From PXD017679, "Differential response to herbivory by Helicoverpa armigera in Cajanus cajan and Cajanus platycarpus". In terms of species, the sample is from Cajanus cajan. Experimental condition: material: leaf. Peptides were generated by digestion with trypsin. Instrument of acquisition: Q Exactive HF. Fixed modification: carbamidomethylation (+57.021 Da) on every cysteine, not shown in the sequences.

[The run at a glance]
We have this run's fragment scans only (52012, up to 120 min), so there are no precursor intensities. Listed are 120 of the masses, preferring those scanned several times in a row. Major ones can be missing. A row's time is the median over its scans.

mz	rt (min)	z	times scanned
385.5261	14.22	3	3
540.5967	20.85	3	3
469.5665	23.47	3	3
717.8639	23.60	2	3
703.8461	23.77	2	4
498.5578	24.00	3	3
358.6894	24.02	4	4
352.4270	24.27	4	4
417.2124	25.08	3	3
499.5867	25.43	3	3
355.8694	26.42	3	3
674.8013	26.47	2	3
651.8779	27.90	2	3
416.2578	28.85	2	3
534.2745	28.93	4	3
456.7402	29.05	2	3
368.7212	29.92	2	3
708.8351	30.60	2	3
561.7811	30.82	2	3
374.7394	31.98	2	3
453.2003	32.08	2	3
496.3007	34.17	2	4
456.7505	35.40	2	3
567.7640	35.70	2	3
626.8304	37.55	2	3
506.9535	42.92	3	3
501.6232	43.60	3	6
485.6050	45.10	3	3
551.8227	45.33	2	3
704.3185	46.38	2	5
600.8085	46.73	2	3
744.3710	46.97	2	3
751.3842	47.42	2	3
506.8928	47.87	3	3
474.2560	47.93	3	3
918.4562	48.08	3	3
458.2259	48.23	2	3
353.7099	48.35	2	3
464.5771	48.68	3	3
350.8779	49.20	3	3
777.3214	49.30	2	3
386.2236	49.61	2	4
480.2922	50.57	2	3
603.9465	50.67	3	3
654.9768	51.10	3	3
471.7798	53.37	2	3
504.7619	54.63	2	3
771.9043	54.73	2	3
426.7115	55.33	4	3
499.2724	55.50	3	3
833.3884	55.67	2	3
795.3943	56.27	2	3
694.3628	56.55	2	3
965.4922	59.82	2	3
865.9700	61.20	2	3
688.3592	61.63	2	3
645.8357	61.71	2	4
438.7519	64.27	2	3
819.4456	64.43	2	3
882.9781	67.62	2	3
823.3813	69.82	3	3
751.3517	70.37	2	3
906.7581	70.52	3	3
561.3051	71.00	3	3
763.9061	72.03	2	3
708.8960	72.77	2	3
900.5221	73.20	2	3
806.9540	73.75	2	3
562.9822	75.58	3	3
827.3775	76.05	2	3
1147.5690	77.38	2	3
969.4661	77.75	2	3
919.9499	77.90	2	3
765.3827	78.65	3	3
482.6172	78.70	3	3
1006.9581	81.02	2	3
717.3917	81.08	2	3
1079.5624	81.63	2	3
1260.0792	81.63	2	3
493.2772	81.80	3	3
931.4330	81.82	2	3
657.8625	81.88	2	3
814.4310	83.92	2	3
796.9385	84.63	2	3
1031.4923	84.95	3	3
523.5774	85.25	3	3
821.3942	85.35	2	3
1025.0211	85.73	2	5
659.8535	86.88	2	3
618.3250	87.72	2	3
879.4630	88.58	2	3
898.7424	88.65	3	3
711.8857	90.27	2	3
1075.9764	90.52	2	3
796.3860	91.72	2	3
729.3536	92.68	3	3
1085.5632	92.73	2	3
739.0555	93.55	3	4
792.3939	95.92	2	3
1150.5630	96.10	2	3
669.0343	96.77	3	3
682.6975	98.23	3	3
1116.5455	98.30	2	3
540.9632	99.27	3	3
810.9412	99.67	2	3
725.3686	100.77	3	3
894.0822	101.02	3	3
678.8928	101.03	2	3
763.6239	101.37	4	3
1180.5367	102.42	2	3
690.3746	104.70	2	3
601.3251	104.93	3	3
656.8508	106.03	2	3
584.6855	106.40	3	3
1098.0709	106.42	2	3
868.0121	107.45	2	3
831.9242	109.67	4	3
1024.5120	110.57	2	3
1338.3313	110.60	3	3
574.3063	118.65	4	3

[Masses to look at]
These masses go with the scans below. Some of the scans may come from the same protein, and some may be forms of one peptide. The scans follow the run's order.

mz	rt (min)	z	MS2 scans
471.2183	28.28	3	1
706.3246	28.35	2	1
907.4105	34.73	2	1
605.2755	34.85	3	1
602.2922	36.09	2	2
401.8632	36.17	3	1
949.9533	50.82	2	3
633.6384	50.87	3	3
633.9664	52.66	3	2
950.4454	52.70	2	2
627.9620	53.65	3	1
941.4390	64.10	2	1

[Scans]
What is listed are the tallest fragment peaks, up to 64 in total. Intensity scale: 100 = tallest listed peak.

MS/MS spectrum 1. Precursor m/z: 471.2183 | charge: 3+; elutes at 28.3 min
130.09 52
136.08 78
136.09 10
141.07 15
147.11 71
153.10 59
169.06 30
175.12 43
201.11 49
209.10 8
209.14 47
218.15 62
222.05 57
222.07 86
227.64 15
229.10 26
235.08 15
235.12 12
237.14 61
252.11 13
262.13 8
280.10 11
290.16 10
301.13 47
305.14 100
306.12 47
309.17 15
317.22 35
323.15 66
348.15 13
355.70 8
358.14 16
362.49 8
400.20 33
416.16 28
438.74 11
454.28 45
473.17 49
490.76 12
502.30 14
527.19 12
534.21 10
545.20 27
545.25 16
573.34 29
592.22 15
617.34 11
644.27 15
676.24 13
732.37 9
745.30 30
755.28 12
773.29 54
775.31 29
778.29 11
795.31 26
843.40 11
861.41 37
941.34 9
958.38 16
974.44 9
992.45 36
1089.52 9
Match: ANHPMEDYHVAK
Reliability: high
Matched peaks:
ion	m/z
y1-NH3	130.09
Y immonium	136.08
y1	147.11
b2-NH3	169.06
internal PM-CO	201.11
internal HV-CO	209.14
y2	218.15
y4^2	227.64
internal PM	229.10
internal HP	235.12
internal HV	237.14
internal NH	252.11
internal YH	301.13
b3-H2O	305.14
b3-NH3	306.12
y5^2	309.17
y3	317.22
b3	323.15
internal PME	358.14
internal YHV	400.20
internal DYH	416.16
y4	454.28
internal PMED	473.17
b5-NH3	534.21
internal EDYH	545.20
y9^2	545.25
y5	617.34
y6	732.37
internal PMEDYH	773.29
b7-NH3	778.29
b7	795.31
y7-H2O	843.40
y7	861.41
b8-NH3	941.34
b8	958.38
y8-H2O	974.44
y8	992.45

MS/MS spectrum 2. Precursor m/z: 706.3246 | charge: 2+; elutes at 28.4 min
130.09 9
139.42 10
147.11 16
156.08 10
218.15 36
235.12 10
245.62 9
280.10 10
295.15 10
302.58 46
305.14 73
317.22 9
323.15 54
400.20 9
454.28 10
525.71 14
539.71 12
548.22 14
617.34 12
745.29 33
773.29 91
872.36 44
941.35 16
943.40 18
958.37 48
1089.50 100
The same neutral mass as scan 1, at another charge and at about the same time. The peaks in common include scan 1's b3, b8, y1, y2, y3, y4 and y5.
Match: ANHPMEDYHVAK
Reliability: high
Matched peaks:
ion	m/z
y1-NH3	130.09
y1	147.11
y2	218.15
internal HP	235.12
a3	295.15
b3-H2O	305.14
y3	317.22
b3	323.15
internal YHV	400.20
y4	454.28
b9-NH3^2	539.71
b9^2	548.22
y5	617.34
internal PMEDYH	773.29
b8-NH3	941.35
b8	958.37
y9	1089.50

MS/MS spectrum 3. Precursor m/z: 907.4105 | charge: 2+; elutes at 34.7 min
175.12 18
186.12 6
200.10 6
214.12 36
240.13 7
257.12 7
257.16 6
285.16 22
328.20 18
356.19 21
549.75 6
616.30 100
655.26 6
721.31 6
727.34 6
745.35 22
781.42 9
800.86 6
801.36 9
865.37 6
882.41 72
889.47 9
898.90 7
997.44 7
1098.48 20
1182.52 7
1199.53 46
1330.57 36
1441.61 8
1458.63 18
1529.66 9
Match: GGVAAQMTTDHEPNTER
Reliability: high
Matched peaks:
ion	m/z
y1	175.12
a3	186.12
internal AQ	200.10
b3	214.12
a4	257.16
b4	285.16
a5	328.20
b5	356.19
y9^2	549.75
y5	616.30
y12-NH3^2	721.31
y6-H2O	727.34
y6	745.35
y14^2	800.86
y14^2 iso1	801.36
y7-NH3	865.37
y7	882.41
precursor-NH3^2	898.90
y8	997.44
y9	1098.48
y10	1199.53
y11	1330.57
y12-NH3	1441.61
y12	1458.63
y13	1529.66

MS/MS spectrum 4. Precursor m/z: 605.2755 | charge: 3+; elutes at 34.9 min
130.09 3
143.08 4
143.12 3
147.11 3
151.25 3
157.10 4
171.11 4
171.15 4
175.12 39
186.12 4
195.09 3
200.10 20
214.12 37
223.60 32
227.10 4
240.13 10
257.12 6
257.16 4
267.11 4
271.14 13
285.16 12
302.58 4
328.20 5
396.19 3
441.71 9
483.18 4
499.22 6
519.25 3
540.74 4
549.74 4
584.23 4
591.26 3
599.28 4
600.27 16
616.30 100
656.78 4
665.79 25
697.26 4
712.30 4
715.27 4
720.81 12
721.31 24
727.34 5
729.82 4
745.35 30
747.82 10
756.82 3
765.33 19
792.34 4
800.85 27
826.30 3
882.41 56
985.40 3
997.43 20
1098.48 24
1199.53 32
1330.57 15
Same neutral mass as scan 3, in a different charge state and at about the same time. Recurring here: that scan's y6, y7, y8, y9, y9^2, y10, y11 and y14^2.
Match: GGVAAQMTTDHEPNTER
Reliability: high
Matched peaks:
ion	m/z
internal AA	143.08
internal VA-CO	143.12
internal GV	157.10
internal VA	171.11
y1	175.12
a3	186.12
internal AQ	200.10
b3	214.12
internal EP	227.10
a4	257.16
internal HE	267.11
internal AAQ	271.14
b4	285.16
y7^2	441.71
internal TDHE	483.18
y8^2	499.22
y4	519.25
y9-H2O^2	540.74
y9^2	549.74
y10-H2O^2	591.26
precursor-H2O^3	599.28
y10^2	600.27
y5	616.30
y11-H2O^2	656.78
y11^2	665.79
y12-H2O^2	720.81
y12-NH3^2	721.31
y6-H2O	727.34
y12^2	729.82
y6	745.35
y13-NH3^2	756.82
y13^2	765.33
y14-NH3^2	792.34
y14^2	800.85
y7	882.41
y8	997.43
y9	1098.48
y10	1199.53
y11	1330.57

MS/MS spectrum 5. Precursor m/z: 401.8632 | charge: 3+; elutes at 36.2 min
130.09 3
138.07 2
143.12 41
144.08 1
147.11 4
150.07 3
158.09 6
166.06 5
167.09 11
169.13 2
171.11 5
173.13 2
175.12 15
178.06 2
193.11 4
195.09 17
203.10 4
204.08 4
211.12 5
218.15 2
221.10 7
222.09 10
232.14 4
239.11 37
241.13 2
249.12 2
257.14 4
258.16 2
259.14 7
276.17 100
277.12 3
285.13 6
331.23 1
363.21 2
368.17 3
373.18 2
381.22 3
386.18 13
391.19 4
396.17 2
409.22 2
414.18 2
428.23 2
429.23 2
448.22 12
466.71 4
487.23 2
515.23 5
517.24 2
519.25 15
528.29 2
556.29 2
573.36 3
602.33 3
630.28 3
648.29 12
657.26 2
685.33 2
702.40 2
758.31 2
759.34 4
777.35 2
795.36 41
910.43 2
Match: GLTHFEAGDTR
Reliability: high
Matched peaks:
ion	m/z
a2	143.12
y1-NH3	158.09
b2	171.11
y1	175.12
internal TH-CO	211.12
internal TH-H2O	221.10
internal TH	239.11
internal FE-CO	249.12
internal HF-CO	257.14
y2-H2O	258.16
y2-NH3	259.14
y2	276.17
internal FE	277.12
internal HF	285.13
internal THF-H2O	368.17
y3-H2O	373.18
a4	381.22
internal THF	386.18
y3	391.19
internal HFE-H2O	396.17
b4	409.22
internal HFE	414.18
y4	448.22
y8^2	466.71
internal THFE	515.23
y9^2	517.24
y5	519.25
a5	528.29
b5	556.29
y6-H2O	630.28
y6	648.29
b6	685.33
y7-H2O	777.35
y7	795.36

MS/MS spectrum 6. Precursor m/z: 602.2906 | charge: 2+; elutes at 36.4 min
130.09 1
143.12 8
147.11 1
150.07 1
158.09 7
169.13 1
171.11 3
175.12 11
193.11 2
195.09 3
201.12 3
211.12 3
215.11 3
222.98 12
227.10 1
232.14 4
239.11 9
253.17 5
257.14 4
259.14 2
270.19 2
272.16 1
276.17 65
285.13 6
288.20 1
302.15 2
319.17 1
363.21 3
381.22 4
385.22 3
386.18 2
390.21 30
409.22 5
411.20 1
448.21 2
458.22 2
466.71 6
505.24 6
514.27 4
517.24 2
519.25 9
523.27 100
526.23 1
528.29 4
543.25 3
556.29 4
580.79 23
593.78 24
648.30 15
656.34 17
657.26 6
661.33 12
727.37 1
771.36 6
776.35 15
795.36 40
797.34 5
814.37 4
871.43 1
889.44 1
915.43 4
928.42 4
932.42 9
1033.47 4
The same neutral mass as scan 5, at another charge and at about the same time. Shared peaks include scan 5's y1, y2, y4, y5, y6, y7, y8^2 and y9^2.
Match: GLTHFEAGDTR
Reliability: high
Matched peaks:
ion	m/z
a2	143.12
y1-NH3	158.09
b2	171.11
y1	175.12
internal TH-CO	211.12
internal TH	239.11
internal HF-CO	257.14
y2-NH3	259.14
b3	272.16
y2	276.17
internal HF	285.13
a4	381.22
internal THF	386.18
b4	409.22
y4	448.21
y8^2	466.71
y9^2	517.24
y5	519.25
a5	528.29
b5	556.29
precursor-NH3^2	593.78
y6	648.30
y7	795.36
b9	928.42
y8	932.42
y9	1033.47

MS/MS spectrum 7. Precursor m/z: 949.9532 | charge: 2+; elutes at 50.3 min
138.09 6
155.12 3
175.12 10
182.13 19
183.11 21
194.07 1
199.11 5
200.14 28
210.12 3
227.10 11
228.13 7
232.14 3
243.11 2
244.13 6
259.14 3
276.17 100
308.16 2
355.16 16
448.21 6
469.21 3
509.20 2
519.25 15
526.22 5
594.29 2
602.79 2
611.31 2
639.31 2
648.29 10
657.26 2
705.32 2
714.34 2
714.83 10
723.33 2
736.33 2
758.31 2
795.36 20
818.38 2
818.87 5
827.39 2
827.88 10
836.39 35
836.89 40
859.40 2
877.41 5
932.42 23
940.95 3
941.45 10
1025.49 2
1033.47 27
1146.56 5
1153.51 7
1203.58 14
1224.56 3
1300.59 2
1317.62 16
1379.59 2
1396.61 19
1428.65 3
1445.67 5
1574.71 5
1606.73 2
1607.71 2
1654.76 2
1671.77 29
Compared with scan 5, this peptide measures about 695.32 Da heavier. Recurring here: that scan's y1, y2, y4, y5, y6 and y7.
Match: QVPEQNGLTHFEAGDTR
Reliability: high
Matched peaks:
ion	m/z
y1	175.12
internal PE-CO	199.11
a2	200.14
b2-H2O	210.12
internal PE	227.10
b2	228.13
internal QN	243.11
y2-NH3	259.14
y2	276.17
b3-NH3	308.16
internal PEQ	355.16
y4	448.21
internal PEQN	469.21
y5	519.25
internal PEQNG	526.22
internal PEQNGL	639.31
y6	648.29
y13-H2O^2	714.34
y13-NH3^2	714.83
b7-NH3	736.33
y7	795.36
y15-H2O^2	827.39
y15-NH3^2	827.88
y15^2	836.39
y15^2 iso1	836.89
y16-NH3^2	877.41
y8	932.42
precursor-H2O^2	940.95
y9	1033.47
y10	1146.56
y11	1203.58
y12-NH3	1300.59
y12	1317.62
y13-NH3	1428.65
y13	1445.67
y14	1574.71
y15-NH3	1654.76
y15	1671.77

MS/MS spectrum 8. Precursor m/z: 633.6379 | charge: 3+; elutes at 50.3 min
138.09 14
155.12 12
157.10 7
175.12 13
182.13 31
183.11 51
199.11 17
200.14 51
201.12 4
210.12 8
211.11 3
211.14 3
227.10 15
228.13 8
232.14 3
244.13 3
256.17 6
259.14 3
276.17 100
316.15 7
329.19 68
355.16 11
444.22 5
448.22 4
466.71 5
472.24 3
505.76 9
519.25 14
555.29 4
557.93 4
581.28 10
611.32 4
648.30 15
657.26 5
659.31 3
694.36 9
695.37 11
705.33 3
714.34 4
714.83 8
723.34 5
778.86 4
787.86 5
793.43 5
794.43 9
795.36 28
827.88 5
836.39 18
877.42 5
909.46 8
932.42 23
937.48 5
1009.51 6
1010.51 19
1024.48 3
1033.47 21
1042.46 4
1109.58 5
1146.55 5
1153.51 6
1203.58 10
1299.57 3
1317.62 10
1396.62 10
Same neutral mass as scan 7, at another charge and at about the same time. Recurring here: scan 7's y6, y7, y8, y9, y10, y11, y12 and y15^2.
Match: QVPEQNGLTHFEAGDTR
Reliability: high
Matched peaks:
ion	m/z
y1	175.12
internal PE-CO	199.11
a2	200.14
b2-H2O	210.12
b2-NH3	211.11
internal PE	227.10
b2	228.13
y2-NH3	259.14
y2	276.17
internal PEQ	355.16
y4	448.22
y8^2	466.71
y5	519.25
y15^3	557.93
y6	648.30
y12^2	659.31
y13-H2O^2	714.34
y13-NH3^2	714.83
y13^2	723.34
y14-H2O^2	778.86
y14^2	787.86
y7	795.36
y15-NH3^2	827.88
y15^2	836.39
y16-NH3^2	877.42
y8	932.42
y9	1033.47
y10	1146.55
y11	1203.58
y12	1317.62

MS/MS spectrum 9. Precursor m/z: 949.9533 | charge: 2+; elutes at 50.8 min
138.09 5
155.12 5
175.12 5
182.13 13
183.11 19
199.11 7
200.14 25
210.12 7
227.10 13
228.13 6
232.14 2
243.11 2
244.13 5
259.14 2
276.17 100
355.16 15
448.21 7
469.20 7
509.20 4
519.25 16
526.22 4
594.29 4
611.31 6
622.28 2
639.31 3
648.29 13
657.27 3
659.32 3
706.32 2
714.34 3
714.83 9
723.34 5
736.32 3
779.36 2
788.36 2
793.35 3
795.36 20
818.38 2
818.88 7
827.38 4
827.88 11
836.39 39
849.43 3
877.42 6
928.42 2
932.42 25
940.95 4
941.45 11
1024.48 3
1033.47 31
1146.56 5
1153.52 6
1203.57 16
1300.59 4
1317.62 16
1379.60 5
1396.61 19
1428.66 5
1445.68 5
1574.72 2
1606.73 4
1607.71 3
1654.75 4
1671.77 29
Same neutral mass as scan 8, at another charge and at about the same time. Recurring here: scan 8's y8, y9, y10, y11, y12, y12^2, y13^2 and y15^2.
Match: QVPEQNGLTHFEAGDTR
Reliability: high
Matched peaks:
ion	m/z
y1	175.12
internal PE-CO	199.11
a2	200.14
b2-H2O	210.12
internal PE	227.10
b2	228.13
internal QN	243.11
y2-NH3	259.14
y2	276.17
internal PEQ	355.16
y4	448.21
internal PEQN	469.20
y5	519.25
internal PEQNG	526.22
internal PEQNGL	639.31
y6	648.29
y12^2	659.32
y13-H2O^2	714.34
y13-NH3^2	714.83
y13^2	723.34
b7-NH3	736.32
y7	795.36
y15-H2O^2	827.38
y15-NH3^2	827.88
y15^2	836.39
y16-NH3^2	877.42
y8	932.42
precursor-H2O^2	940.95
precursor-NH3^2	941.45
y9	1033.47
y10	1146.56
y11	1203.57
y12-NH3	1300.59
y12	1317.62
y13-NH3	1428.66
y13	1445.68
y14	1574.72
b15-NH3	1606.73
y15-NH3	1654.75
y15	1671.77

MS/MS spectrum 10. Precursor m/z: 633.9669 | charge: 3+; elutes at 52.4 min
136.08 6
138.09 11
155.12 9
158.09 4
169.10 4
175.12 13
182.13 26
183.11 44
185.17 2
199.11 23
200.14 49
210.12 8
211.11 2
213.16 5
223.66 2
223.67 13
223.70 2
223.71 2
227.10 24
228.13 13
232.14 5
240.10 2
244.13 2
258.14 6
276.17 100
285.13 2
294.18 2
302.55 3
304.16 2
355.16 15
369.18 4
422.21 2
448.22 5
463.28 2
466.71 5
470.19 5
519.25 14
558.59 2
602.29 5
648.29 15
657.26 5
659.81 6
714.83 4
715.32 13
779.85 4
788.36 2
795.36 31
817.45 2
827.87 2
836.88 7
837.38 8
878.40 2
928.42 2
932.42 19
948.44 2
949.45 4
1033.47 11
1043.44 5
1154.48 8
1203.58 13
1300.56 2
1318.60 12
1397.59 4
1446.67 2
Relative to scan 9, the neutral mass is about 0.99 Da heavier. Shared peaks include scan 9's y2, y4, y5, y6, y7, y8, y9 and y11. Shifted by that mass, divided by the ion's charge: scan 9's y12 to 1318.60, y12^2 to 659.81, y13 to 1446.67, y15^2 to 836.88.
Match: QVPEQN[Deamidated]GLTHFEAGDTR
Reliability: high
Matched peaks:
ion	m/z
y1-NH3	158.09
y1	175.12
internal PE-CO	199.11
a2	200.14
b2-H2O	210.12
b2-NH3	211.11
internal PE	227.10
b2	228.13
y2	276.17
internal HF	285.13
internal PEQ	355.16
y4	448.22
y8^2	466.71
internal PEQN[Deamidated]	470.19
y5	519.25
y11^2	602.29
y6	648.29
y12^2	659.81
y13-H2O^2	714.83
y13-NH3^2	715.32
y7	795.36
y15-H2O^2	827.87
y15^2	836.88
y15^2 iso1	837.38
y8	932.42
y9	1033.47
y11	1203.58
y12	1318.60
y13	1446.67

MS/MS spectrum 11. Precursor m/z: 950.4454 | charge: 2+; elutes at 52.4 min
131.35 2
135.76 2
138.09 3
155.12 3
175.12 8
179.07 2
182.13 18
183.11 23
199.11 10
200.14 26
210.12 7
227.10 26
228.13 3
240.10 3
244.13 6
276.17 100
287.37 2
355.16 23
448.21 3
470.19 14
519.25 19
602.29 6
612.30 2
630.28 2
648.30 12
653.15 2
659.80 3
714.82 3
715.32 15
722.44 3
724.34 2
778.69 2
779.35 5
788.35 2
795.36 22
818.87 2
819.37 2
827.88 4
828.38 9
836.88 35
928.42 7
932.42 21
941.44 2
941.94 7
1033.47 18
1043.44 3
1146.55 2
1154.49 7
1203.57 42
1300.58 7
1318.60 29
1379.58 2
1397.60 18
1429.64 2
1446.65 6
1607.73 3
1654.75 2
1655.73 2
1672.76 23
Same neutral mass as scan 10, at another charge and at about the same time. Recurring here: scan 10's y8, y9, y11, y11^2, y12, y12^2, y13 and y15^2.
Match: QVPEQN[Deamidated]GLTHFEAGDTR
Reliability: high
Matched peaks:
ion	m/z
y1	175.12
internal PE-CO	199.11
a2	200.14
b2-H2O	210.12
internal PE	227.10
b2	228.13
y2	276.17
internal PEQ	355.16
y4	448.21
internal PEQN[Deamidated]	470.19
y5	519.25
y11^2	602.29
y6-H2O	630.28
y6	648.30
y12^2	659.80
y13-H2O^2	714.82
y13-NH3^2	715.32
y14-H2O^2	779.35
y14^2	788.35
y7	795.36
y15-H2O^2	827.88
y15-NH3^2	828.38
y15^2	836.88
y8	932.42
precursor-H2O^2	941.44
precursor-NH3^2	941.94
y9	1033.47
y10	1146.55
y11	1203.57
y12-H2O	1300.58
y12	1318.60
y13-NH3	1429.64
y13	1446.65
y15-H2O	1654.75
y15-NH3	1655.73
y15	1672.76

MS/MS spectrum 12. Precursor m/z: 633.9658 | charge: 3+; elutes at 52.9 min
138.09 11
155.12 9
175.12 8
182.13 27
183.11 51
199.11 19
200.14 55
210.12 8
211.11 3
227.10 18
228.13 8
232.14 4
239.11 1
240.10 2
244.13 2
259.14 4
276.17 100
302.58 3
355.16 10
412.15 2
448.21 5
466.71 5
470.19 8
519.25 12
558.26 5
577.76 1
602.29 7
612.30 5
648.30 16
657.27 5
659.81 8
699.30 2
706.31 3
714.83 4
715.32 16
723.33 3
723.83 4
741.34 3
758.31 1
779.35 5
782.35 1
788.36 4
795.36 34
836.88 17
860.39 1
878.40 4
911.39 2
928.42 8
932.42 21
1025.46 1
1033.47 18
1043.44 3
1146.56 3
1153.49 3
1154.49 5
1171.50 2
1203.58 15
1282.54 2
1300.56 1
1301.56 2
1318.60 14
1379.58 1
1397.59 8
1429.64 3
Same neutral mass as scan 11, at another charge and at about the same time. The peaks in common include that scan's y9, y10, y11, y11^2, y12, y12^2, y14^2 and y15^2.
Match: QVPEQN[Deamidated]GLTHFEAGDTR
Reliability: high
Matched peaks:
ion	m/z
y1	175.12
internal PE-CO	199.11
a2	200.14
b2-H2O	210.12
b2-NH3	211.11
internal PE	227.10
b2	228.13
internal TH	239.11
y2-NH3	259.14
y2	276.17
internal PEQ	355.16
y4	448.21
y8^2	466.71
internal PEQN[Deamidated]	470.19
y5	519.25
y15^3	558.26
y11^2	602.29
y6	648.30
y12^2	659.81
y13-H2O^2	714.83
y13-NH3^2	715.32
y13^2	723.83
y14-H2O^2	779.35
y14^2	788.36
y7	795.36
y15^2	836.88
y8	932.42
y9	1033.47
y10	1146.56
y11	1203.58
y12	1318.60
y13-NH3	1429.64

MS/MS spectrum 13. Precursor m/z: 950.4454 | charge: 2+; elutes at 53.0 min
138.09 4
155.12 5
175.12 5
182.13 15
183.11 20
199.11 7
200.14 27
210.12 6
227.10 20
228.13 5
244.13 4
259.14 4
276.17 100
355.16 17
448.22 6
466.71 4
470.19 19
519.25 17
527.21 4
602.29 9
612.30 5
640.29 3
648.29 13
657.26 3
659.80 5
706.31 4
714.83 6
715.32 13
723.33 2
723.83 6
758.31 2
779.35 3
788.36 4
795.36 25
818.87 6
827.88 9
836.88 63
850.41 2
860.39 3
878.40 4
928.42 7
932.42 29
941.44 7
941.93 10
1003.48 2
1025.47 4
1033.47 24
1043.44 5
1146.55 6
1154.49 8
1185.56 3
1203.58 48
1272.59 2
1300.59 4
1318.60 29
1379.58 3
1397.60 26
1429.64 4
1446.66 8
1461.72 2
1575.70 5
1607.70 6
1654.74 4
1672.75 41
Same precursor as scan 11. The peaks in common include that scan's y11, y11^2, y12, y12^2, y13, y14^2, y15 and y15^2.
Match: QVPEQN[Deamidated]GLTHFEAGDTR
Reliability: high
Matched peaks:
ion	m/z
y1	175.12
internal PE-CO	199.11
a2	200.14
b2-H2O	210.12
internal PE	227.10
b2	228.13
y2-NH3	259.14
y2	276.17
internal PEQ	355.16
y4	448.22
y8^2	466.71
internal PEQN[Deamidated]	470.19
y5	519.25
internal PEQN[Deamidated]G	527.21
y11^2	602.29
internal PEQN[Deamidated]GL	640.29
y6	648.29
y12^2	659.80
y13-H2O^2	714.83
y13-NH3^2	715.32
y13^2	723.83
y14-H2O^2	779.35
y14^2	788.36
y7	795.36
y15-H2O^2	827.88
y15^2	836.88
y8	932.42
precursor-H2O^2	941.44
precursor-NH3^2	941.93
y9	1033.47
y10	1146.55
y11-H2O	1185.56
y11	1203.58
y12-H2O	1300.59
y12	1318.60
y13-NH3	1429.64
y13	1446.66
y14	1575.70
b15-NH3	1607.70
y15-H2O	1654.74
y15	1672.75

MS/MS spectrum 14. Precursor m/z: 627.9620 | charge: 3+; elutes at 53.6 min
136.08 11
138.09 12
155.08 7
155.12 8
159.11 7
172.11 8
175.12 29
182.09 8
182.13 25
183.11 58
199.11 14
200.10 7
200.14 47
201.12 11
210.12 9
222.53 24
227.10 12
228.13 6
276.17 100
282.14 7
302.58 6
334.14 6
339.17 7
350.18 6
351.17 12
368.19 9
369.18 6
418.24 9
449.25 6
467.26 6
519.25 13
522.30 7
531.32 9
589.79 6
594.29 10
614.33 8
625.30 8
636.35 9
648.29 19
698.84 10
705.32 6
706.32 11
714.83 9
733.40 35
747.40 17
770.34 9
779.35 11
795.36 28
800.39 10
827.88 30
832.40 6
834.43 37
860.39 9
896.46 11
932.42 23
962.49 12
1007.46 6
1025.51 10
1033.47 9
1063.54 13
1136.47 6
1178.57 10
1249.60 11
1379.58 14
Relative to scan 7, this peptide measures about 17.03 Da lighter. The peaks in common include that scan's y1, y2, y5, y6, y7, y8 and y9.
Match: [Gln->pyro-Glu]-QVPEQNGLTHFEAGDTR
Reliability: fairly high
Matched peaks:
ion	m/z
y1	175.12
a2	183.11
y2	276.17
y5	519.25
y6	648.29
y13-NH3^2	714.83
y14-NH3^2	779.35
y7	795.36
y15-NH3^2	827.88
y8	932.42
y9	1033.47

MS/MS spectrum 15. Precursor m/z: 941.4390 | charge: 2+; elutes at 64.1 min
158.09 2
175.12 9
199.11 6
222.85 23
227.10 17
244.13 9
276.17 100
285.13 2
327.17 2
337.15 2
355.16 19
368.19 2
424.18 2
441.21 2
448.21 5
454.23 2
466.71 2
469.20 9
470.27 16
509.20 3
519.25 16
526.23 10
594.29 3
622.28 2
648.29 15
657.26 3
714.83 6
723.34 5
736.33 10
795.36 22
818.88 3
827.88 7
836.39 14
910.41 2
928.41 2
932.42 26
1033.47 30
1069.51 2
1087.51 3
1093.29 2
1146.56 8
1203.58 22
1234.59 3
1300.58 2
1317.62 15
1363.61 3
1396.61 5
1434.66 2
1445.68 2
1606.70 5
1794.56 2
The same neutral mass as scan 14, at another charge, but 10 min later. Recurring here: that scan's y1, y2, y5, y6, y7, y8 and y9.
Match: [Gln->pyro-Glu]-QVPEQNGLTHFEAGDTR
Reliability: high
Matched peaks:
ion	m/z
y1-NH3	158.09
y1	175.12
internal PE-CO	199.11
internal PE	227.10
y2	276.17
internal HF	285.13
internal PEQ-H2O	337.15
internal PEQ	355.16
y4	448.21
internal VPEQ	454.23
y8^2	466.71
internal PEQN	469.20
y5	519.25
internal PEQNG	526.23
y6	648.29
y13-NH3^2	714.83
y13^2	723.34
b7	736.33
y7	795.36
y15-NH3^2	827.88
y15^2	836.39
y8	932.42
y9	1033.47
b10-H2O	1069.51
b10	1087.51
y10	1146.56
y11	1203.58
b11	1234.59
y12-NH3	1300.58
y12	1317.62
b12	1363.61
b13	1434.66
y13	1445.68
b15	1606.70

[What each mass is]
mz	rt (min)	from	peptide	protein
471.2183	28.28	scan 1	ANHPMEDYHVAK	protein-serine/threonine phosphatase (A0A151T0P9)
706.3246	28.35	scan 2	ANHPMEDYHVAK	protein-serine/threonine phosphatase (A0A151T0P9)
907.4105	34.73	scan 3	GGVAAQMTTDHEPNTER	a variant or close relative of protein-serine/threonine phosphatase (A0A151T0P9)
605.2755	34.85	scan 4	GGVAAQMTTDHEPNTER	a variant or close relative of protein-serine/threonine phosphatase (A0A151T0P9)
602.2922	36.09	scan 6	GLTHFEAGDTR	Photosystem I reaction center subunit V, chloroplastic (A0A151SVR3)
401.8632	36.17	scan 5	GLTHFEAGDTR	Photosystem I reaction center subunit V, chloroplastic (A0A151SVR3)
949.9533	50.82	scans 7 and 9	QVPEQNGLTHFEAGDTR	Photosystem I reaction center subunit V, chloroplastic (A0A151SVR3)
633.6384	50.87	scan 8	QVPEQNGLTHFEAGDTR	Photosystem I reaction center subunit V, chloroplastic (A0A151SVR3)
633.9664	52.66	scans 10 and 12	QVPEQN[Deamidated]GLTHFEAGDTR	Photosystem I reaction center subunit V, chloroplastic (A0A151SVR3)
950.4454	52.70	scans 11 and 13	QVPEQN[Deamidated]GLTHFEAGDTR	Photosystem I reaction center subunit V, chloroplastic (A0A151SVR3)
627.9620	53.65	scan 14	[Gln->pyro-Glu]-QVPEQNGLTHFEAGDTR	Photosystem I reaction center subunit V, chloroplastic (A0A151SVR3)
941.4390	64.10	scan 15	[Gln->pyro-Glu]-QVPEQNGLTHFEAGDTR	Photosystem I reaction center subunit V, chloroplastic (A0A151SVR3)

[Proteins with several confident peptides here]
- Scans 1, 2, 3 and 4: 2 peptides of protein-serine/threonine phosphatase (KK1_022968, A0A151T0P9) or of its close relatives.
- Scans 5, 6, 7, 8, 9, 10, 11, 12, 13, 14 and 15: 2 peptides of Photosystem I reaction center subunit V, chloroplastic (KK1_014312, A0A151SVR3). These scans cover residues 97-113 of its 162 residues.